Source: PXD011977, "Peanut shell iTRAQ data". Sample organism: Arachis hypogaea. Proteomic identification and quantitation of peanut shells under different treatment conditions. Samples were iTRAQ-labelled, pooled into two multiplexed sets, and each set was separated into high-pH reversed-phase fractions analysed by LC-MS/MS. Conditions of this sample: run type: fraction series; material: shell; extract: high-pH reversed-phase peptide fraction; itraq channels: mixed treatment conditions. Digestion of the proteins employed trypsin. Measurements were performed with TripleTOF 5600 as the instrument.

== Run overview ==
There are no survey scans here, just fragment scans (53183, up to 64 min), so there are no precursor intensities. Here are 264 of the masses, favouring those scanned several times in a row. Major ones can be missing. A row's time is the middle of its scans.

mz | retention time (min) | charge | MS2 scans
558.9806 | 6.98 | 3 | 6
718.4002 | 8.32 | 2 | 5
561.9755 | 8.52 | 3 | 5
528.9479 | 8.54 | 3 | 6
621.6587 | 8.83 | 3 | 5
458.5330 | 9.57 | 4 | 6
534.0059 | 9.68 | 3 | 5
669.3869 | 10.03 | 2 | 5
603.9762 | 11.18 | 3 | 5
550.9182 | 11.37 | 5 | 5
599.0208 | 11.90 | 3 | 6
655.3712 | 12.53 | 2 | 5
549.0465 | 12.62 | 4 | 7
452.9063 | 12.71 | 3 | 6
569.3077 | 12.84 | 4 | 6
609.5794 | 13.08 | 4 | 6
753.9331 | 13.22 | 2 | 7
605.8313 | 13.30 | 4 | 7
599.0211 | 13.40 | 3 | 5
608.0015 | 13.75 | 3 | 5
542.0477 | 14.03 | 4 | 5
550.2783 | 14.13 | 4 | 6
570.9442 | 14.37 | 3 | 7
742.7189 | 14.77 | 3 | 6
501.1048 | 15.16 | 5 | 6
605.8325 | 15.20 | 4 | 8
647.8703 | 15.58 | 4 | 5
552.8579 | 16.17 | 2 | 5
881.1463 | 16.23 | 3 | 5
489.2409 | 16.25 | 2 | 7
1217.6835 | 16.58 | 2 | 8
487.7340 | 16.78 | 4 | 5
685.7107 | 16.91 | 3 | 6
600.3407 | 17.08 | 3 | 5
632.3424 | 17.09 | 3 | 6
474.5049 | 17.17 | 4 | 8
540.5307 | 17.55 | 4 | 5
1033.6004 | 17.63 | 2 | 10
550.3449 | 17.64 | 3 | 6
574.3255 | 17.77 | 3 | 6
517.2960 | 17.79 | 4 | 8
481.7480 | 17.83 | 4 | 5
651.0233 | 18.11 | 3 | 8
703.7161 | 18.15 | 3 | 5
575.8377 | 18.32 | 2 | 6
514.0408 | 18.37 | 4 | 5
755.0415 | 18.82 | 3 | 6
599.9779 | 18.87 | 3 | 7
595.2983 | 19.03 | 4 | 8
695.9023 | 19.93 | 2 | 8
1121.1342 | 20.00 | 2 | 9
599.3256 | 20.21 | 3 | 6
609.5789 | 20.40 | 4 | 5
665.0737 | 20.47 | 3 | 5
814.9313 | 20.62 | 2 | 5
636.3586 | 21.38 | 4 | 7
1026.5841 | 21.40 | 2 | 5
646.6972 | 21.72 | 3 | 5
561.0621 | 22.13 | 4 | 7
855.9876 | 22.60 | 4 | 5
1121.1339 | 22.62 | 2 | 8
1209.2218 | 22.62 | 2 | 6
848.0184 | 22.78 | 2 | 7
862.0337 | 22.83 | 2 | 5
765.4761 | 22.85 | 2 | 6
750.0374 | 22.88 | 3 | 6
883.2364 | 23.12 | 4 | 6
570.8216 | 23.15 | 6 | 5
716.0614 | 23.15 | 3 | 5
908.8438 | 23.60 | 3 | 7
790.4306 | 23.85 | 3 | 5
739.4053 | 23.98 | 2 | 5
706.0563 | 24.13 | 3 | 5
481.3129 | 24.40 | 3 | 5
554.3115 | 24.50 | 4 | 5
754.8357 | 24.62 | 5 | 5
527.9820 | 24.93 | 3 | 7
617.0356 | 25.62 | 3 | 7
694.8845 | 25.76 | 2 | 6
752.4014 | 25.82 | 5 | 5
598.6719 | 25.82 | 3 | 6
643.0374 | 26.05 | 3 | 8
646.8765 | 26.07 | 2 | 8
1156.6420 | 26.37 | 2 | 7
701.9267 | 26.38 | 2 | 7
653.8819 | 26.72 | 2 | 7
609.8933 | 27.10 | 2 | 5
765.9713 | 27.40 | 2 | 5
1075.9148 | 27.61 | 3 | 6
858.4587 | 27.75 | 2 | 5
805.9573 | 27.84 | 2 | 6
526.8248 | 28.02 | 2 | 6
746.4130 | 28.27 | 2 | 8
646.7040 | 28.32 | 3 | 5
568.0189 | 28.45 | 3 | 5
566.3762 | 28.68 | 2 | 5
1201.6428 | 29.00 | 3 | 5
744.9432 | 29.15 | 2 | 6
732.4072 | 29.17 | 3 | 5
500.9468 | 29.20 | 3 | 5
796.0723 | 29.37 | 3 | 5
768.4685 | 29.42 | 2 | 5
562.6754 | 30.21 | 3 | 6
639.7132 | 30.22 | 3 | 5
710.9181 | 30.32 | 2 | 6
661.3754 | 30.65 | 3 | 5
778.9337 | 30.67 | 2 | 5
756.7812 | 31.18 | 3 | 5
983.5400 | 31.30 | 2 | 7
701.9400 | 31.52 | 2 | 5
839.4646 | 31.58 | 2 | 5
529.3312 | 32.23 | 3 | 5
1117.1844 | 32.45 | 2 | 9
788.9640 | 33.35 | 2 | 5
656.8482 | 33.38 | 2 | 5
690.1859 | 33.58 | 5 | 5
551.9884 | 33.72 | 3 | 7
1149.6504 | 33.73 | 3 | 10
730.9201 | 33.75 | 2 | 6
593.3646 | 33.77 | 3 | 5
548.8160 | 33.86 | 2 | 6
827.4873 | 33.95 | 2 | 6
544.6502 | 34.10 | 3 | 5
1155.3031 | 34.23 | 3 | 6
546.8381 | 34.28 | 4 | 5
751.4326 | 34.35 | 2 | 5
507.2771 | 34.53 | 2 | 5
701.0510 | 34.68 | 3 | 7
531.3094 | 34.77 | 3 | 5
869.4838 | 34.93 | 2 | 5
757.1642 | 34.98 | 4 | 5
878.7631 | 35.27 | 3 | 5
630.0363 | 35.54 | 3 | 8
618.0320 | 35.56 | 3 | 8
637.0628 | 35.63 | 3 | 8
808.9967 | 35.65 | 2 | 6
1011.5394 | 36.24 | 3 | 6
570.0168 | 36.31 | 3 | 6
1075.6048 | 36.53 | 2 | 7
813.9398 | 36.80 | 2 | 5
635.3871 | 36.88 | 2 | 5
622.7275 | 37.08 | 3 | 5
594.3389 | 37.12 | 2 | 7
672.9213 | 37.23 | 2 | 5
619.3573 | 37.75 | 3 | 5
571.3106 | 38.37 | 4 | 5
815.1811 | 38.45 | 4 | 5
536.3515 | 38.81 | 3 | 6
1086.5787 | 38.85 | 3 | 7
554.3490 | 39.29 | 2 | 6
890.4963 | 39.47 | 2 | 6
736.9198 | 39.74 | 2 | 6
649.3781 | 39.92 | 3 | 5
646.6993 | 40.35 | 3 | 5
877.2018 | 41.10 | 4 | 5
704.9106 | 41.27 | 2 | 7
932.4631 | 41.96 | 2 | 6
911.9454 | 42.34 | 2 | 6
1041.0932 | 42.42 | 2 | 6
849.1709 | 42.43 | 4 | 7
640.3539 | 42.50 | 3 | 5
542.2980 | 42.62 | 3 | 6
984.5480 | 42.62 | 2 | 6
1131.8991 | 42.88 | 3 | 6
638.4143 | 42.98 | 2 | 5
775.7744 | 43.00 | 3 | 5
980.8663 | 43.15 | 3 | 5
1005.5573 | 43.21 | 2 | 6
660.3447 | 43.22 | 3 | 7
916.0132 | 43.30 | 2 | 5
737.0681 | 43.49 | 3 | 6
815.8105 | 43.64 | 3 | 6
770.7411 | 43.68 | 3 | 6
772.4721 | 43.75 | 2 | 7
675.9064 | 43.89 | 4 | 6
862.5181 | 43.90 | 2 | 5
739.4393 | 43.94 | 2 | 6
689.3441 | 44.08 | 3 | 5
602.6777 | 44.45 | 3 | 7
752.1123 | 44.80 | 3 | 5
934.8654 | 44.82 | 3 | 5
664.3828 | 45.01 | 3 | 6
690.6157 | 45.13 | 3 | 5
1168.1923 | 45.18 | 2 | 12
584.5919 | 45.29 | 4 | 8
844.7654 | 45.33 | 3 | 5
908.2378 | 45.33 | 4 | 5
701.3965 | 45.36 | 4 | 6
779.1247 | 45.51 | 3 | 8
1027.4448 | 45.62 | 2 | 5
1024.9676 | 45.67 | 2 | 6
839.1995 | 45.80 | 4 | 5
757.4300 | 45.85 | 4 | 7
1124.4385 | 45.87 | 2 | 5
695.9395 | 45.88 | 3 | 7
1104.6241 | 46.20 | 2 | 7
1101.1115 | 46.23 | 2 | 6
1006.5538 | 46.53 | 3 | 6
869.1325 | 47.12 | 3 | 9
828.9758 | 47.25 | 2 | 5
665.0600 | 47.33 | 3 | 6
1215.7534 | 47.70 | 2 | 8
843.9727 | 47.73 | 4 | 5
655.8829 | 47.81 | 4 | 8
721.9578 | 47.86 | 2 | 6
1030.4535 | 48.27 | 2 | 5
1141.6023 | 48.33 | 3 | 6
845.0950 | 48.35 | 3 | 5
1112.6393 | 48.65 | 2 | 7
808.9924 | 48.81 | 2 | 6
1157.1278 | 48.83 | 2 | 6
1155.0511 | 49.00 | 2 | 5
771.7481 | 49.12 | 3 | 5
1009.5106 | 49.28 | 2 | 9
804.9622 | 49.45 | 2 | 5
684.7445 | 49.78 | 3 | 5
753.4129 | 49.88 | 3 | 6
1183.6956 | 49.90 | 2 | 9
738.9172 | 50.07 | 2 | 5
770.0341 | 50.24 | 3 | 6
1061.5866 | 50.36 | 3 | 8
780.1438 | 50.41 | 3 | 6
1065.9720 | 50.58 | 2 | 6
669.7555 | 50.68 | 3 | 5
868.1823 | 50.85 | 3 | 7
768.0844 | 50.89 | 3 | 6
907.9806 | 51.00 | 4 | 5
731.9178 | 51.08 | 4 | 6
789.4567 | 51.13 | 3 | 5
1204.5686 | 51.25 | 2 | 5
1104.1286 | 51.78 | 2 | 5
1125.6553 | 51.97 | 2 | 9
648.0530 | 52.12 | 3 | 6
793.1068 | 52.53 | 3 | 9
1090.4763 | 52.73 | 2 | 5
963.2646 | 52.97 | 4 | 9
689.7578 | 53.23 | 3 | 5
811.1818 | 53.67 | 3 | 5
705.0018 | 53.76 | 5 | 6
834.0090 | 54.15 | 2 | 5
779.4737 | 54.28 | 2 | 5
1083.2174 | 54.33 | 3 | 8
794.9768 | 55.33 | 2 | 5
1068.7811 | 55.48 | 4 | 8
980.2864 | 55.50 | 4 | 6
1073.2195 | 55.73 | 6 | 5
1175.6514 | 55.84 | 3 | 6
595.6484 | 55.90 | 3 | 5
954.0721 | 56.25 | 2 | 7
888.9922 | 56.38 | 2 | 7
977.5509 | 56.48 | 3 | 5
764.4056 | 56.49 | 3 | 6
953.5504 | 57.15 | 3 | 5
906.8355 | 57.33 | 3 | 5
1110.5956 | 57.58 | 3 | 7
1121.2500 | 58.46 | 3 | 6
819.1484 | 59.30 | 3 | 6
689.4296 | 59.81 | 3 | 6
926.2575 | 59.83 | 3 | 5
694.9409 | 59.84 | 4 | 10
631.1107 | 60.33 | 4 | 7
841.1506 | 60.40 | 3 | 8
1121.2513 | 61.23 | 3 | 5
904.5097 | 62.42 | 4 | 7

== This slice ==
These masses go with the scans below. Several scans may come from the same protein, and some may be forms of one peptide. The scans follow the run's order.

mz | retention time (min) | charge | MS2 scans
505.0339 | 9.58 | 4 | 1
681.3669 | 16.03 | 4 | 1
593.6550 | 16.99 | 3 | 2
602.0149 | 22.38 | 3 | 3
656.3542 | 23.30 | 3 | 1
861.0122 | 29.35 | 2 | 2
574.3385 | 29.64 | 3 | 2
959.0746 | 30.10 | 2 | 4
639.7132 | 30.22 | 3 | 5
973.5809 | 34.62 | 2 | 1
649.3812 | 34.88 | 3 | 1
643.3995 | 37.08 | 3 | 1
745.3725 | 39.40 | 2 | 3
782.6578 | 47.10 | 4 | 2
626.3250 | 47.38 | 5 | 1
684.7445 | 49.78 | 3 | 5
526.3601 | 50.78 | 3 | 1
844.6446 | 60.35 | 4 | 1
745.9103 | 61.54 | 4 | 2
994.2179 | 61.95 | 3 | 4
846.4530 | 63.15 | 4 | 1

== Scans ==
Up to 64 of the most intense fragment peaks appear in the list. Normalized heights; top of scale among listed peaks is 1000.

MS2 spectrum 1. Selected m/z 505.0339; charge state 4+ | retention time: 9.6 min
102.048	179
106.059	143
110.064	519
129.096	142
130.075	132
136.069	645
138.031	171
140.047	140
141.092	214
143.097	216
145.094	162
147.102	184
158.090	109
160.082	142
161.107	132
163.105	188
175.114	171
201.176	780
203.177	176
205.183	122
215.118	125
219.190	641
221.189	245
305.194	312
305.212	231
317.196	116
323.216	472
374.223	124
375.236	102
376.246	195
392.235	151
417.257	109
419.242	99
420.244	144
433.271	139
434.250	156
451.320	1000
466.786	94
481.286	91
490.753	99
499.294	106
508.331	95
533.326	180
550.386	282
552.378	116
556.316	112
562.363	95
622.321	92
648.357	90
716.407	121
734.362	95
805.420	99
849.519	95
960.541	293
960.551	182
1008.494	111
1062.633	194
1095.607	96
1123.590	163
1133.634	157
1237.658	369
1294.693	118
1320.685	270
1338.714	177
Fragment ions:
- y1, 451.32
- y2, 550.39
- b1, 434.25
- b5, 960.54
- b6, 1123.59
- b7, 1237.66
- b8, 1338.71
- b9^2, 734.36
- b8-H2O, 1320.69
- a2, 562.36
- a6, 1095.61
- tag ion, 305.21
Call: [iTRAQ8plex]-ERIEQYNTEVK[iTRAQ8plex], secure
Protein: ATP synthase subunit alpha, chloroplastic (atpA, A0A191UJ70)

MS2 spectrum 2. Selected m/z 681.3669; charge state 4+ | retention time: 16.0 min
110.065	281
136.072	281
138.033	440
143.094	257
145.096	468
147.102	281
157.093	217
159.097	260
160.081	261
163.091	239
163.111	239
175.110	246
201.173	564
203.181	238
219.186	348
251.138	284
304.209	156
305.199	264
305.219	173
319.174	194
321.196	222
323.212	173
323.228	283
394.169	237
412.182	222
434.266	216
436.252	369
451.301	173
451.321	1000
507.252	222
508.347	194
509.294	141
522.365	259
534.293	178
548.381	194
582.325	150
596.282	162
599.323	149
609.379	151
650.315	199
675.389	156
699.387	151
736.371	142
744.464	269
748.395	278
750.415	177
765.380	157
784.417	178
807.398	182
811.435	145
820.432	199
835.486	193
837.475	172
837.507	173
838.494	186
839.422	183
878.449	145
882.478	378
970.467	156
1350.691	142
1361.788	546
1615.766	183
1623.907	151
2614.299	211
Fragment ions: no ion series assigned
Call: none found

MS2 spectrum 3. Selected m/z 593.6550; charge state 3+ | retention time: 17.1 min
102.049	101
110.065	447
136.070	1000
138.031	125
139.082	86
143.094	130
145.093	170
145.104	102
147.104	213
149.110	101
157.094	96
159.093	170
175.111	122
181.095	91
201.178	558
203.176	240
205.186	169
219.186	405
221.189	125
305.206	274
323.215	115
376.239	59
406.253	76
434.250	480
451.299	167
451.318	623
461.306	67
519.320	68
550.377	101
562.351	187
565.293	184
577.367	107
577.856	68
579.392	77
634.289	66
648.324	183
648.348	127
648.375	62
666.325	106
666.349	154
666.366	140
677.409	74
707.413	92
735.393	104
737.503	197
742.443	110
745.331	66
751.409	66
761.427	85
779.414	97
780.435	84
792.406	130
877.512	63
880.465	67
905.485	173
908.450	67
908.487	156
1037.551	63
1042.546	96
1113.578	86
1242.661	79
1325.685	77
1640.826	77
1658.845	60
Fragment ions:
- y1, 451.32
- y3, 742.44
- b1, 434.25
- b2, 565.29
- b3, 666.35
- b4, 779.41
- b5, 908.49
- y2-NH3, 562.35
- b3-H2O, 648.32
- b4-H2O, 761.43
- a1, 406.25
Call: [iTRAQ8plex]-EMTLEEYQK[iTRAQ8plex], secure
Protein: Hyaluronan/mRNA-binding protein domain-containing protein (Ahy_A04g017818, A0A445DC77)

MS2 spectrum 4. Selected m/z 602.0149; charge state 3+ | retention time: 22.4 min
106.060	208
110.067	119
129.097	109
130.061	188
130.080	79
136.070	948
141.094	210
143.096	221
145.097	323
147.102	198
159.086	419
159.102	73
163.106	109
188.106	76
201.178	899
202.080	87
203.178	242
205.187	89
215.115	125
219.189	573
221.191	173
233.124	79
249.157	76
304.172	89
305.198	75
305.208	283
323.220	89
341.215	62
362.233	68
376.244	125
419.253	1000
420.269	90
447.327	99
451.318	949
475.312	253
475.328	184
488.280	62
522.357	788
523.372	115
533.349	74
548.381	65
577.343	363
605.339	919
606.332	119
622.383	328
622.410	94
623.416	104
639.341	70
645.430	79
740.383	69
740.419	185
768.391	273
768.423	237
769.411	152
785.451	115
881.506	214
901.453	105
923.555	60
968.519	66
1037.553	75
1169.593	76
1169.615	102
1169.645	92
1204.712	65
Fragment ions:
- y1, 451.32
- y2, 522.36
- y6, 923.56
- b1, 419.25
- b2, 605.34
- b3, 768.39
- b5, 968.52
- b7, 1169.59
- b6-H2O, 1037.55
- a2, 577.34
Call: [iTRAQ8plex]-NWYLSSNIAK[iTRAQ8plex], secure
Protein: Uncharacterized protein (Ahy_A07g033568, A0A445C9V3)

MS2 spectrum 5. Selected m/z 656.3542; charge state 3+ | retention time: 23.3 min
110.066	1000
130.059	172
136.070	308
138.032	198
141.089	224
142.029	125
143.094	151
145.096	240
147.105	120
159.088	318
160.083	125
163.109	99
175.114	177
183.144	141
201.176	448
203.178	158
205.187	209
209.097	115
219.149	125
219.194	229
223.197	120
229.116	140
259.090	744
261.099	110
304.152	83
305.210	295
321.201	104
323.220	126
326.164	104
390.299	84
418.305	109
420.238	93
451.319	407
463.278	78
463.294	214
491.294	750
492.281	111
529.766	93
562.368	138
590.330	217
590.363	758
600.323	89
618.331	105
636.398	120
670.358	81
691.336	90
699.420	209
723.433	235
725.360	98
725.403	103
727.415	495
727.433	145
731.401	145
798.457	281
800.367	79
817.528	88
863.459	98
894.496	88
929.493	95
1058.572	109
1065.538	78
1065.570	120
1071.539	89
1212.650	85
Fragment ions:
- y1, 451.32
- y3, 636.40
- y4, 723.43
- b1, 491.29
- b2, 590.36
- b3, 727.42
- b4, 798.46
- b5, 929.49
- b6^2, 529.77
- a1, 463.29
- a2, 562.37
- a3, 699.42
- tag ion, 305.21
Call: [iTRAQ8plex]-WVHAMEWSGQK[iTRAQ8plex], secure
Protein: Carboxypeptidase (Ahy_B08g094020, A0A444Y7W6)

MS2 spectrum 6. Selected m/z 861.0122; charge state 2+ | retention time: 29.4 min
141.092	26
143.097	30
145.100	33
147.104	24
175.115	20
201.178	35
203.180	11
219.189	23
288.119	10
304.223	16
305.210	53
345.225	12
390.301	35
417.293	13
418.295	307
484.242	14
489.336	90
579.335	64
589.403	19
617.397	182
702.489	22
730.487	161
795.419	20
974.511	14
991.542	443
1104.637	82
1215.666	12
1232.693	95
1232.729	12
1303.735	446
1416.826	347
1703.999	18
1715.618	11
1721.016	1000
Fragment ions:
- y3, 345.23
- y5, 579.34
- y7, 795.42
- y9, 991.54
- y11, 1232.69
- b1, 418.30
- b2, 489.34
- b3, 617.40
- b4, 730.49
- y9-NH3, 974.51
- y11-NH3, 1215.67
- a1, 390.30
- a3, 589.40
- a4, 702.49
- internal SEA, 288.12
- internal PVSEA, 484.24
Call: [iTRAQ8plex]-IAQIPVSEAYLGR, secure
Protein: ATP synthase subunit alpha, chloroplastic (atpA, A0A191UJ70)

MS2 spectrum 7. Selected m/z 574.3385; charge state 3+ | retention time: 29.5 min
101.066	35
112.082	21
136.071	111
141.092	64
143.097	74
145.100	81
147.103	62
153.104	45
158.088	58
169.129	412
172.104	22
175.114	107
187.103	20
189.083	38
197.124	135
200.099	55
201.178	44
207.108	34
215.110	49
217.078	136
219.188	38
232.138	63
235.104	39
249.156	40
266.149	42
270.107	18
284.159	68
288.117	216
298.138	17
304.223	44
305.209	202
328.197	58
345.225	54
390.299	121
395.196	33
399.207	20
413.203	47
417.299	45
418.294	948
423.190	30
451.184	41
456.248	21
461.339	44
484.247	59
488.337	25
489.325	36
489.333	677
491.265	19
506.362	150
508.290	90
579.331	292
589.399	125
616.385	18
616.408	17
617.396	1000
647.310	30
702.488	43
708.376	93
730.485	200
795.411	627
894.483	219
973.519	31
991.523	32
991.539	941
Same neutral mass as scan 6, in a different charge state and at about the same time. Shared peaks include that scan's b1, b2, b3, b4, y3, y5, y7 and y9.
Fragment ions:
- y2, 232.14
- y3, 345.23
- y4, 508.29
- y5, 579.33
- y6, 708.38
- y7, 795.41
- y8, 894.48
- y9, 991.52
- b1, 418.29
- b2, 489.33
- b3, 617.40
- b4, 730.49
- y2-NH3, 215.11
- y3-NH3, 328.20
- y4-NH3, 491.27
- y9-H2O, 973.52
- a1, 390.30
- a2, 461.34
- a3, 589.40
- a4, 702.49
- internal PVSE, 413.20
- internal SEAY, 451.18
- internal PVSEAY, 647.31
Call: [iTRAQ8plex]-IAQIPVSEAYLGR, secure
Protein: ATP synthase subunit alpha, chloroplastic (atpA, A0A191UJ70)

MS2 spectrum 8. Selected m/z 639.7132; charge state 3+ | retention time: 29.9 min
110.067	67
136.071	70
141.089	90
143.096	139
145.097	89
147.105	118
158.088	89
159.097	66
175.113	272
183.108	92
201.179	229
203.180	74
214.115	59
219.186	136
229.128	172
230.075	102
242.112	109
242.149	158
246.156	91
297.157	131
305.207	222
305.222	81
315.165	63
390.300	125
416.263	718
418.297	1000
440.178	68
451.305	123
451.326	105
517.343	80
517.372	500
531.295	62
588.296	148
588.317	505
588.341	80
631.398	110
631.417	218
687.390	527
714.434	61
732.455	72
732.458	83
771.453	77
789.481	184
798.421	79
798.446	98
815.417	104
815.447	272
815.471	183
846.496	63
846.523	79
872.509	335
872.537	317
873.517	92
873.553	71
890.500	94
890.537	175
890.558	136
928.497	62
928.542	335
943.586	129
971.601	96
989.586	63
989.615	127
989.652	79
Fragment ions:
- y2, 246.16
- y4, 416.26
- y5, 531.30
- y6, 588.32
- y7, 687.39
- y8, 815.45
- y9, 928.54
- b1, 418.30
- b2, 517.37
- b3, 631.42
- b4, 732.46
- b5, 789.48
- b6, 890.54
- b7, 989.59
- y2-NH3, 229.13
- y8-NH3, 798.42
- b4-H2O, 714.43
- b5-H2O, 771.45
- b6-H2O, 872.51
- b6-NH3, 873.52
- b7-H2O, 971.60
- a1, 390.30
Call: [iTRAQ8plex]-IVNTGTVLQVGDGIAR, secure
Protein: ATP synthase subunit alpha, chloroplastic (atpA, A0A191UJ70)

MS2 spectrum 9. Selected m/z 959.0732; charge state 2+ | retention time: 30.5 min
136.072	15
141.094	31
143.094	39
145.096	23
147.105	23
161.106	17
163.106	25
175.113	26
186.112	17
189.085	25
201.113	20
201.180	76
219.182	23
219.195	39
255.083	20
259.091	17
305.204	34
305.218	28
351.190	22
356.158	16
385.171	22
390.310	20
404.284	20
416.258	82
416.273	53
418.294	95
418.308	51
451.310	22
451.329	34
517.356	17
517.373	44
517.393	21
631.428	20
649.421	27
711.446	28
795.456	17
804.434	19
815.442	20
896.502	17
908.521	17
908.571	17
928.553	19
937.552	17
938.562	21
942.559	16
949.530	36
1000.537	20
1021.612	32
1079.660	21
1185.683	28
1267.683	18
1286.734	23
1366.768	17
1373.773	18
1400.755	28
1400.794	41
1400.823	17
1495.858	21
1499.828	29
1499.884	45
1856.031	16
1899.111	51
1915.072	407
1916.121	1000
The same neutral mass as scan 8, in a different charge state. Shared peaks include that scan's b1, b2, y4 and y8.
Fragment ions:
- y4, 416.26
- y8, 815.44
- y14, 1400.76
- y15, 1499.83
- b1, 418.29
- b2, 517.37
Call: [iTRAQ8plex]-IVNTGTVLQVGDGIAR, probable
Protein: ATP synthase subunit alpha, chloroplastic (atpA, A0A191UJ70)

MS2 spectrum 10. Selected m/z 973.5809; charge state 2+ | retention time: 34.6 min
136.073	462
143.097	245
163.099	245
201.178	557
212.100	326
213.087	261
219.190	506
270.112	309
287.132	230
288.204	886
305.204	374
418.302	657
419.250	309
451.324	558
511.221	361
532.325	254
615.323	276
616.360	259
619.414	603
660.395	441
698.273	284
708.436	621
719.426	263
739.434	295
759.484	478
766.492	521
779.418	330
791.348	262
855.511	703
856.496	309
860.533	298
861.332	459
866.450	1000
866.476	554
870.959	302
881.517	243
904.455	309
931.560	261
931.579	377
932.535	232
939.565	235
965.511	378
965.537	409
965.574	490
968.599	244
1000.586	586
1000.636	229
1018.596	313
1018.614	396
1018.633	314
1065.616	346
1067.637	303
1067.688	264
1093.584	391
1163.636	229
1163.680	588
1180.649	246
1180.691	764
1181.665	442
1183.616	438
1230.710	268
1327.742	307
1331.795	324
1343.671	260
Fragment ions:
- y1, 451.32
- y3, 619.41
- y4, 766.49
- y5, 881.52
- b1, 418.30
- b4, 739.43
- b7, 1065.62
- b8, 1180.65
- b9, 1327.74
- b8-NH3, 1163.64
Call: [iTRAQ8plex]-ISSFQVVDFPAK[iTRAQ8plex], probable
Protein: Uncharacterized protein (Ahy_A07g033568, A0A445C9V3)
Further peaks fit a co-eluting peptide: [iTRAQ8plex]-NLQVTASYPDGQSYQVSYNVDLR (3+, m/z 974.51): y2 288.20, y6 779.42, y7 866.45, b6 931.56, y8 965.51, b7 1018.60, b8 1181.67, y11 1343.67

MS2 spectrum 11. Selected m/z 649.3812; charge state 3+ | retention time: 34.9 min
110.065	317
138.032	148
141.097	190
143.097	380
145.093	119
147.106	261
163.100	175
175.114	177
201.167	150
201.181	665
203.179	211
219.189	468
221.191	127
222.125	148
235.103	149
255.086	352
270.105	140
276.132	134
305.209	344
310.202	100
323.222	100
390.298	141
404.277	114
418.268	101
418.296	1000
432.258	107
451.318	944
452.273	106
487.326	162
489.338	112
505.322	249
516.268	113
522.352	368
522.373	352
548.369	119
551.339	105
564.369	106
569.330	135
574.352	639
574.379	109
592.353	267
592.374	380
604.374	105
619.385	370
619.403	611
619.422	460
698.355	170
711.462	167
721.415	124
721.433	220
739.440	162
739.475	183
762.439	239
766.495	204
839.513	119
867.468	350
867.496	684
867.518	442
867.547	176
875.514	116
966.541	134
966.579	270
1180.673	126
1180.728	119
The same neutral mass as scan 10, in a different charge state and at about the same time. Shared peaks include that scan's b1, b4, b8, y1 and y3.
Fragment ions:
- y1, 451.32
- y2, 522.35
- y3, 619.40
- y3^2, 310.20
- y10^2, 721.42
- b1, 418.30
- b2, 505.32
- b3, 592.35
- b4, 739.44
- b5, 867.50
- b6, 966.54
- b8, 1180.67
- y5-H2O^2, 432.26
- b2-H2O, 487.33
- b3-H2O, 574.35
- a1, 390.30
- a3, 564.37
- tag ion, 305.21
Call: [iTRAQ8plex]-ISSFQVVDFPAK[iTRAQ8plex], secure
Protein: Uncharacterized protein (Ahy_A07g033568, A0A445C9V3)

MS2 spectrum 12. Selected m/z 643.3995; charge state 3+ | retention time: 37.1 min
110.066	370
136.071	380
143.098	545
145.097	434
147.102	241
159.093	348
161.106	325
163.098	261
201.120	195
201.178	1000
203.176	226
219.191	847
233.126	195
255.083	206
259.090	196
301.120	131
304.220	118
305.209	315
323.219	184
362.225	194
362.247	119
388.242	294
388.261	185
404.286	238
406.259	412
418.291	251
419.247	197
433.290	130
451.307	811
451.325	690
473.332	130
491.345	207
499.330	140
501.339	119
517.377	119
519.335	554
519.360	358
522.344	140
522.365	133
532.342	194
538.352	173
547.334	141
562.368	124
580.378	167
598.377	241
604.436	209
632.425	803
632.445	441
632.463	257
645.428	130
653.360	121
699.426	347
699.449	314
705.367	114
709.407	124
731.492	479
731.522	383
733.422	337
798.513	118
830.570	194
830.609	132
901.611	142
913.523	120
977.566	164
Fragment ions:
- y1, 451.33
- y2, 598.38
- y3, 699.43
- y4, 798.51
- y5, 913.52
- b1, 406.26
- b2, 519.34
- b3, 632.43
- b4, 731.49
- b5, 830.57
- b6, 901.61
- b2-H2O, 501.34
- a2, 491.35
- a3, 604.44
- tag ion, 305.21
Call: [iTRAQ8plex]-TILVVANDVTFK[iTRAQ8plex], secure
Protein: Uncharacterized protein (Ahy_A07g033568, A0A445C9V3)

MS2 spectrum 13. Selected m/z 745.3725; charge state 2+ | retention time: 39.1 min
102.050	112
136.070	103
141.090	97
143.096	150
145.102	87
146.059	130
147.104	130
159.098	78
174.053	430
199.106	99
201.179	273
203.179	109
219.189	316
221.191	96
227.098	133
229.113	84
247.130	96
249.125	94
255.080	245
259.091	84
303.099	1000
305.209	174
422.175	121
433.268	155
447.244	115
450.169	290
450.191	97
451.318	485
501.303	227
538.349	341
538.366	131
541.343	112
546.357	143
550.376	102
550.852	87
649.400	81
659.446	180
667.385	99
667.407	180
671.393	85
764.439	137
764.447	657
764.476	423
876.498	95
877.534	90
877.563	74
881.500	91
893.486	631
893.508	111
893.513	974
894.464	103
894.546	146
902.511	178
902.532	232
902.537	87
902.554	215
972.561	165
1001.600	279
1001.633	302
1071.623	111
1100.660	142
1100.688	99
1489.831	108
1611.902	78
Fragment ions:
- y1, 451.32
- y2, 538.35
- y3, 667.39
- y5, 893.49
- y5^2, 447.24
- b2, 303.10
- b3, 450.17
- a3, 422.18
Call: [Acetyl]-MEFFPEESK[iTRAQ8plex], secure
Protein: Proteasome assembly chaperone 2 (Ahy_B03g068170, A0A445A8U7)

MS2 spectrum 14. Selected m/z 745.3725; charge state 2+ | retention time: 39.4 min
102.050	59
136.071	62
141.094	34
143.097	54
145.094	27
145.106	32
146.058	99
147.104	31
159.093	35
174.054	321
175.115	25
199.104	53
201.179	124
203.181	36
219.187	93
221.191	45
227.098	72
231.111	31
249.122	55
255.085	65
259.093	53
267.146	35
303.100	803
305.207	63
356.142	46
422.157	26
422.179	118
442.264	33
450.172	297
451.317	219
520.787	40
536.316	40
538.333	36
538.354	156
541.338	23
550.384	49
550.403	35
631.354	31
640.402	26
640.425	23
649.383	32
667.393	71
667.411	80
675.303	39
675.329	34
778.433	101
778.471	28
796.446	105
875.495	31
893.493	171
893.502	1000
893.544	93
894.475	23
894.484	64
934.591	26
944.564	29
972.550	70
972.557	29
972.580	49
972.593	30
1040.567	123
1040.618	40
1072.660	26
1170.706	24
The same precursor as scan 13 and at about the same time. Shared peaks include scan 13's b2, b3, y1, y2, y3 and y5.
Fragment ions:
- y1, 451.32
- y2, 538.35
- y3, 667.39
- y4, 796.45
- y5, 893.49
- y6, 1040.57
- y6^2, 520.79
- b2, 303.10
- b3, 450.17
- y3-H2O, 649.38
- y4-H2O, 778.43
- y5-H2O, 875.50
- a3, 422.18
Call: [Acetyl]-MEFFPEESK[iTRAQ8plex], secure
Protein: Proteasome assembly chaperone 2 (Ahy_B03g068170, A0A445A8U7)

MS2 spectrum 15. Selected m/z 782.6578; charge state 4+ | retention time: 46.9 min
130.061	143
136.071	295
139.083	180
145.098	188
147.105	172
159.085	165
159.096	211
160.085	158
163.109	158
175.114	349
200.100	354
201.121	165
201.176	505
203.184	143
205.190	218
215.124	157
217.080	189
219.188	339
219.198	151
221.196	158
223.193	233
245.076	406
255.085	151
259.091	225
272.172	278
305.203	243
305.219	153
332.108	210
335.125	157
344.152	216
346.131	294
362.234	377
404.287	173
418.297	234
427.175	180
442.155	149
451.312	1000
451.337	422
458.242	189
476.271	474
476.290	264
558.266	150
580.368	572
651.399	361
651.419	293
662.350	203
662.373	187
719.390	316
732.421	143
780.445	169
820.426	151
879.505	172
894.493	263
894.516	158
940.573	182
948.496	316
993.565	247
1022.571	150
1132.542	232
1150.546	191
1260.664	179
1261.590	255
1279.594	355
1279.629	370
Fragment ions:
- y1, 451.31
- y2, 580.37
- y3, 651.40
- y4, 780.45
- y5, 894.49
- y6, 993.57
- b1, 362.23
- b2, 476.27
- b3, 662.35
- b4, 719.39
- b5, 820.43
- b6, 948.50
- b8, 1150.55
- b9, 1279.59
- b8-H2O, 1132.54
- b9-H2O, 1261.59
- internal SDE, 332.11
Call: [iTRAQ8plex]-GNWGTQSDEIAQVTDEVVNEAEK[iTRAQ8plex], secure
Protein: Hyaluronan/mRNA-binding protein domain-containing protein (Ahy_A04g017818, A0A445DC77)

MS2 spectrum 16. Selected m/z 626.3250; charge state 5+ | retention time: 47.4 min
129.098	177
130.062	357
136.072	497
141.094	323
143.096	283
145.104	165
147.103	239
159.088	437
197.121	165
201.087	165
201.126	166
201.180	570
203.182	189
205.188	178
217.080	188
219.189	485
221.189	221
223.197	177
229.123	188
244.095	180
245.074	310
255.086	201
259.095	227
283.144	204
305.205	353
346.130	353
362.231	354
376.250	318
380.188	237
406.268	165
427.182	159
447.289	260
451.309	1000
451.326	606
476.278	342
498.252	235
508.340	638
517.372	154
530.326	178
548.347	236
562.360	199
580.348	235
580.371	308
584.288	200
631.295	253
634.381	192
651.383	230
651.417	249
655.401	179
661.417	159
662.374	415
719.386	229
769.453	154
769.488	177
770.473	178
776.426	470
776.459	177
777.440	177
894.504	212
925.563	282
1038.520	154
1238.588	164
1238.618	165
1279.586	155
The same neutral mass as scan 15, in a different charge state. Recurring here: that scan's b1, b2, b4, b9, y2 and y5.
Fragment ions:
- y1, 451.33
- y2, 580.37
- y5, 894.50
- b1, 362.23
- b2, 476.28
- b4, 719.39
- b9, 1279.59
- y2-H2O, 562.36
- y3-NH3, 634.38
- y16-NH3^2, 1038.52
Call: [iTRAQ8plex]-GNWGTQSDEIAQVTDEVVNEAEK[iTRAQ8plex], probable
Protein: Hyaluronan/mRNA-binding protein domain-containing protein (Ahy_A04g017818, A0A445DC77)

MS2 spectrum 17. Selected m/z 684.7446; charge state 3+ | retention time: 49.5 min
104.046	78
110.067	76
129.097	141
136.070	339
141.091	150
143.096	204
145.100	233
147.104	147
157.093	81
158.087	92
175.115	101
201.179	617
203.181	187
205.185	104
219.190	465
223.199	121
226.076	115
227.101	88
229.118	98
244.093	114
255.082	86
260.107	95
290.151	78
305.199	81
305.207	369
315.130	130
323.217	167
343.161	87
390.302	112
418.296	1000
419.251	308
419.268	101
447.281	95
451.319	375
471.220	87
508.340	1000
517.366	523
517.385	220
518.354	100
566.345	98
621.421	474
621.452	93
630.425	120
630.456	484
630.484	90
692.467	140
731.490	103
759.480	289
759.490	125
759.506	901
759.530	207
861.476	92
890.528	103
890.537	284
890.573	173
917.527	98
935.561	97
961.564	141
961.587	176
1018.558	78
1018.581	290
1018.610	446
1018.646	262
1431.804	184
Fragment ions:
- y1, 451.32
- y2, 508.34
- y3, 621.42
- y4, 692.47
- y6, 935.56
- b1, 418.30
- b2, 517.37
- b3, 630.46
- b4, 759.49
- b5, 890.53
- b6, 961.56
- b7, 1018.58
- b11, 1431.80
- y6-H2O, 917.53
- a1, 390.30
- internal MAG, 260.11
- internal ENA, 315.13
- internal VEN, 343.16
Call: [iTRAQ8plex]-IVLEMAGVENALGK[iTRAQ8plex], secure
Protein: Small ribosomal subunit protein uS5c (Ahy_B10g101078, A0A444WYM2)

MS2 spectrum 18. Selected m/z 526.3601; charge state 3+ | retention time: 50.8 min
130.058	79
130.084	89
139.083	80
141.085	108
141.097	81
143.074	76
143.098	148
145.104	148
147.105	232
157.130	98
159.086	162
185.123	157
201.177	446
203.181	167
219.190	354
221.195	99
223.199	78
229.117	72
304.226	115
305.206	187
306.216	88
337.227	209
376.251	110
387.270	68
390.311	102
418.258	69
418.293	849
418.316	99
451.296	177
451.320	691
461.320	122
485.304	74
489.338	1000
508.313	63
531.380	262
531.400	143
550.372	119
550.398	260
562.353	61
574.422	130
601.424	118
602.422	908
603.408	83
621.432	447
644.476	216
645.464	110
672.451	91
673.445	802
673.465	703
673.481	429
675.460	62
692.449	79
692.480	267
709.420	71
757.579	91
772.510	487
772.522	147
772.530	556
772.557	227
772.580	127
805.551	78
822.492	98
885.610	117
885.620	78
Fragment ions:
- y1, 451.32
- y2, 550.40
- y3, 621.43
- y4, 692.45
- y5, 805.55
- b1, 418.29
- b2, 489.34
- b3, 602.42
- b4, 673.47
- b5, 772.52
- b6, 885.61
- a1, 390.31
- a3, 574.42
- a4, 645.46
Call: [iTRAQ8plex]-LALAVLAAVK[iTRAQ8plex], secure
Protein: phosphoglucomutase (alpha-D-glucose-1,6-bisphosphate-dependent) (Ahy_A09g041484, A0A445BCX8)

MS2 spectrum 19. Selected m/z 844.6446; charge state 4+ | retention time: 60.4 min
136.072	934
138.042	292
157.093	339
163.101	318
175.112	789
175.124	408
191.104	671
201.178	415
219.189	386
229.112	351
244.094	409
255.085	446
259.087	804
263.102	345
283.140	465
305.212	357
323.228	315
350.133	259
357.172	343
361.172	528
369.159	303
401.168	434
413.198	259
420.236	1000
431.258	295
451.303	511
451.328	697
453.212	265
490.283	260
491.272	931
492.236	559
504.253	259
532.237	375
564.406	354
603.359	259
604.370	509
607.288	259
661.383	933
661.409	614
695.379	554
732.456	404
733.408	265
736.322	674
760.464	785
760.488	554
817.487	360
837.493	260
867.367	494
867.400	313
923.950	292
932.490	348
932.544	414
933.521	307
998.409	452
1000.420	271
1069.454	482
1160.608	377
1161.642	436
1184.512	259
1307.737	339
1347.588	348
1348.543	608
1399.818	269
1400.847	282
Fragment ions:
- y3, 492.24
- y5, 736.32
- b1, 420.24
- b2, 491.27
- b3, 604.37
- b4, 661.38
- b5, 760.46
- b6, 817.49
- b7, 932.49
- b9, 1160.61
- y23-H2O^2, 1348.54
- a5, 732.46
- internal YDA, 350.13
- internal GDLD, 401.17
- tag ion, 305.21
Call: [iTRAQ8plex]-DALGVGDLDFVSC[Carbamidomethyl]SSTVYDAMMEDWMR as its M+1 isotope, probable
Protein: Carboxypeptidase (Ahy_B08g094020, A0A444Y7W6)

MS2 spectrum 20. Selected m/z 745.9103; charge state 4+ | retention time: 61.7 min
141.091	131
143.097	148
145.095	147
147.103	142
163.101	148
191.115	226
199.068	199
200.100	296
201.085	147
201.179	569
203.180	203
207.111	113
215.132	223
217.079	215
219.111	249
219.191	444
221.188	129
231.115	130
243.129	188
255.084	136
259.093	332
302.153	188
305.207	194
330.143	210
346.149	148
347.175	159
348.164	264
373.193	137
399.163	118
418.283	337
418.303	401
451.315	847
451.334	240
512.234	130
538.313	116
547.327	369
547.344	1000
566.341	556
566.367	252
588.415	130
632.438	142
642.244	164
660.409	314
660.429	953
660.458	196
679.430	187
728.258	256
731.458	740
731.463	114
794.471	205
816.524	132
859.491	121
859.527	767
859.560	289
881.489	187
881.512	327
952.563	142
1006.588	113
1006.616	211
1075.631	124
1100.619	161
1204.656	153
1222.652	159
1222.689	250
Fragment ions:
- y1, 451.32
- y2, 566.34
- y3, 679.43
- y4, 794.47
- y5, 881.49
- b1, 418.30
- b2, 547.34
- b3, 660.43
- b4, 731.46
- b5, 859.53
- b6, 1006.59
- b8, 1222.65
- b8-H2O, 1204.66
- a3, 632.44
- internal AQF, 347.18
Call: [iTRAQ8plex]-LELAQFSELEAFAQFASDLDK[iTRAQ8plex], secure
Protein: ATP synthase subunit alpha, chloroplastic (atpA, A0A191UJ70)

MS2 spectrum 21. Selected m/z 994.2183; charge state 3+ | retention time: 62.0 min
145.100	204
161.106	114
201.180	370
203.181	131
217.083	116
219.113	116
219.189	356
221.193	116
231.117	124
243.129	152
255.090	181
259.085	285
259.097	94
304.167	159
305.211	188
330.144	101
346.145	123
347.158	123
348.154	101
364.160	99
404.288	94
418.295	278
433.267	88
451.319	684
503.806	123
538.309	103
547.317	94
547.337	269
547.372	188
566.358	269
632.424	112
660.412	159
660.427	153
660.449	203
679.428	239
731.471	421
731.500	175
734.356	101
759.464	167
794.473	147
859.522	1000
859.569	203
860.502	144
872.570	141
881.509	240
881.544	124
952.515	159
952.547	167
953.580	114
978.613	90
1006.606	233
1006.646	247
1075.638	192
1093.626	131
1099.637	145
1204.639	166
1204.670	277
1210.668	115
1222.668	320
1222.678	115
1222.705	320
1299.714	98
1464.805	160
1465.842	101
The same neutral mass as scan 20, in a different charge state and at about the same time. The peaks in common include scan 20's b2, b3, b4, b5, b6, b8, y1 and y3.
Fragment ions:
- y1, 451.32
- y3, 679.43
- y6, 952.52
- b1, 418.30
- b2, 547.34
- b3, 660.43
- b4, 731.47
- b5, 859.52
- b6, 1006.61
- b7, 1093.63
- b8, 1222.67
- b10, 1464.81
- b8-H2O, 1204.64
- a3, 632.42
- internal EAF-H2O, 330.14
- internal EAF, 348.15
Call: [iTRAQ8plex]-LELAQFSELEAFAQFASDLDK[iTRAQ8plex], secure
Protein: ATP synthase subunit alpha, chloroplastic (atpA, A0A191UJ70)

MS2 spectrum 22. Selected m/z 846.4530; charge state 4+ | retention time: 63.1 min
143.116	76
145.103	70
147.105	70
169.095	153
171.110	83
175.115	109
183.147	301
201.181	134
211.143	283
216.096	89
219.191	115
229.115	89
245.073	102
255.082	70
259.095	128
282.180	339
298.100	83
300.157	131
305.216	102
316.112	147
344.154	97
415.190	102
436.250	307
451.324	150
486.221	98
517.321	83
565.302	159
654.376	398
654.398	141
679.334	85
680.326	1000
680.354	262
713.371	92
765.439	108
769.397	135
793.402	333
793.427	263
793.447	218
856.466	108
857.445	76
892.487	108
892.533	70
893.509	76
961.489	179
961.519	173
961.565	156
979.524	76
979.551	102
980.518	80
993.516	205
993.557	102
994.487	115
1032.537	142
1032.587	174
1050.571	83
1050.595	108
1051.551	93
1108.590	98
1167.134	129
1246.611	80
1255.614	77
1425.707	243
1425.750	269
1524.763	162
Fragment ions:
- y4, 517.32
- y5, 654.38
- y6, 769.40
- y10, 1255.61
- y12, 1425.71
- y13, 1524.76
- b1, 436.25
- b2, 565.30
- b3, 680.33
- b4, 793.40
- b5, 892.49
- b6, 979.52
- b7, 1050.57
- b6-H2O, 961.49
- b7-H2O, 1032.54
- internal AVE, 300.16
- tag ion, 305.22
Call: [iTRAQ8plex]-MEDLVSAPLAVEDALVGLFDHSDHTLQR, probable
Protein: Uncharacterized protein (Ahy_A07g033568, A0A445C9V3)

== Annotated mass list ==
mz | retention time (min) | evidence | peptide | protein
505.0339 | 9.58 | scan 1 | [iTRAQ8plex]-ERIEQYNTEVK[iTRAQ8plex] | atpA
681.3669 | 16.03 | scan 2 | unassigned | -
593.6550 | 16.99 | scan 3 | [iTRAQ8plex]-EMTLEEYQK[iTRAQ8plex] | Hyaluronan/mRNA-binding protein domain-containing protein (A0A445DC77)
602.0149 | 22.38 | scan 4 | [iTRAQ8plex]-NWYLSSNIAK[iTRAQ8plex] | Uncharacterized protein (A0A445C9V3)
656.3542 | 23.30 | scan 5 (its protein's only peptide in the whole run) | [iTRAQ8plex]-WVHAMEWSGQK[iTRAQ8plex] | Carboxypeptidase (A0A444Y7W6) (rests on one peptide)
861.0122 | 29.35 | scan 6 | [iTRAQ8plex]-IAQIPVSEAYLGR | atpA
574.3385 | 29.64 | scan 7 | [iTRAQ8plex]-IAQIPVSEAYLGR | atpA
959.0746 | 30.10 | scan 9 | [iTRAQ8plex]-IVNTGTVLQVGDGIAR | atpA
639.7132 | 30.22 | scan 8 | [iTRAQ8plex]-IVNTGTVLQVGDGIAR | atpA
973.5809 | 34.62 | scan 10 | [iTRAQ8plex]-ISSFQVVDFPAK[iTRAQ8plex] | Uncharacterized protein (A0A445C9V3)
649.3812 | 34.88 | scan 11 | [iTRAQ8plex]-ISSFQVVDFPAK[iTRAQ8plex] | Uncharacterized protein (A0A445C9V3)
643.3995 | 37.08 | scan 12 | [iTRAQ8plex]-TILVVANDVTFK[iTRAQ8plex] | Uncharacterized protein (A0A445C9V3)
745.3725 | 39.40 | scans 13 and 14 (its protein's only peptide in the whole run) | [Acetyl]-MEFFPEESK[iTRAQ8plex] | Proteasome assembly chaperone 2 (A0A445A8U7) (rests on one peptide)
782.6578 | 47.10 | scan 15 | [iTRAQ8plex]-GNWGTQSDEIAQVTDEVVNEAEK[iTRAQ8plex] | Hyaluronan/mRNA-binding protein domain-containing protein (A0A445DC77)
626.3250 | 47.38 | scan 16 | [iTRAQ8plex]-GNWGTQSDEIAQVTDEVVNEAEK[iTRAQ8plex] | Hyaluronan/mRNA-binding protein domain-containing protein (A0A445DC77)
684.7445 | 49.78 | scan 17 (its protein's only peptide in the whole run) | [iTRAQ8plex]-IVLEMAGVENALGK[iTRAQ8plex] | Small ribosomal subunit protein uS5c (A0A444WYM2) (rests on one peptide)
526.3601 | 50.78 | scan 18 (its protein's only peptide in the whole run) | [iTRAQ8plex]-LALAVLAAVK[iTRAQ8plex] | phosphoglucomutase (alpha-D-glucose-1,6-bisphosphate-dependent) (A0A445BCX8) (rests on one peptide)
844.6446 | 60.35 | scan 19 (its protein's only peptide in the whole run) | [iTRAQ8plex]-DALGVGDLDFVSC[Carbamidomethyl]SSTVYDAMMEDWMR as its M+1 isotope | Carboxypeptidase (A0A444Y7W6) (rests on one peptide)
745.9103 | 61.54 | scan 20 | [iTRAQ8plex]-LELAQFSELEAFAQFASDLDK[iTRAQ8plex] | atpA
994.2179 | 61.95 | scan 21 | [iTRAQ8plex]-LELAQFSELEAFAQFASDLDK[iTRAQ8plex] | atpA
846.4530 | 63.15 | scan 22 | [iTRAQ8plex]-MEDLVSAPLAVEDALVGLFDHSDHTLQR | Uncharacterized protein (A0A445C9V3)

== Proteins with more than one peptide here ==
- Scans 1, 6, 7, 8, 9, 20 and 21: 4 peptides of ATP synthase subunit alpha, chloroplastic (atpA, A0A191UJ70). These scans cover residues 15-41, 95-107 and 385-405 of its 510 residues.
- Scans 3, 15 and 16: 2 peptides of Hyaluronan/mRNA-binding protein domain-containing protein (Ahy_A04g017818, A0A445DC77). These scans cover residues 184-206 and 239-247 of its 366 residues.
- Scans 4, 10, 11, 12 and 22: 4 peptides of Uncharacterized protein (Ahy_A07g033568, A0A445C9V3). These scans cover residues 851-862, 1046-1073, 1602-1613 and 2175-2184 of its 2263 residues.
- Scans 5 and 19: 2 peptides of Carboxypeptidase (Ahy_B08g094020, A0A444Y7W6). These scans cover residues 377-403 and 438-448 of its 518 residues.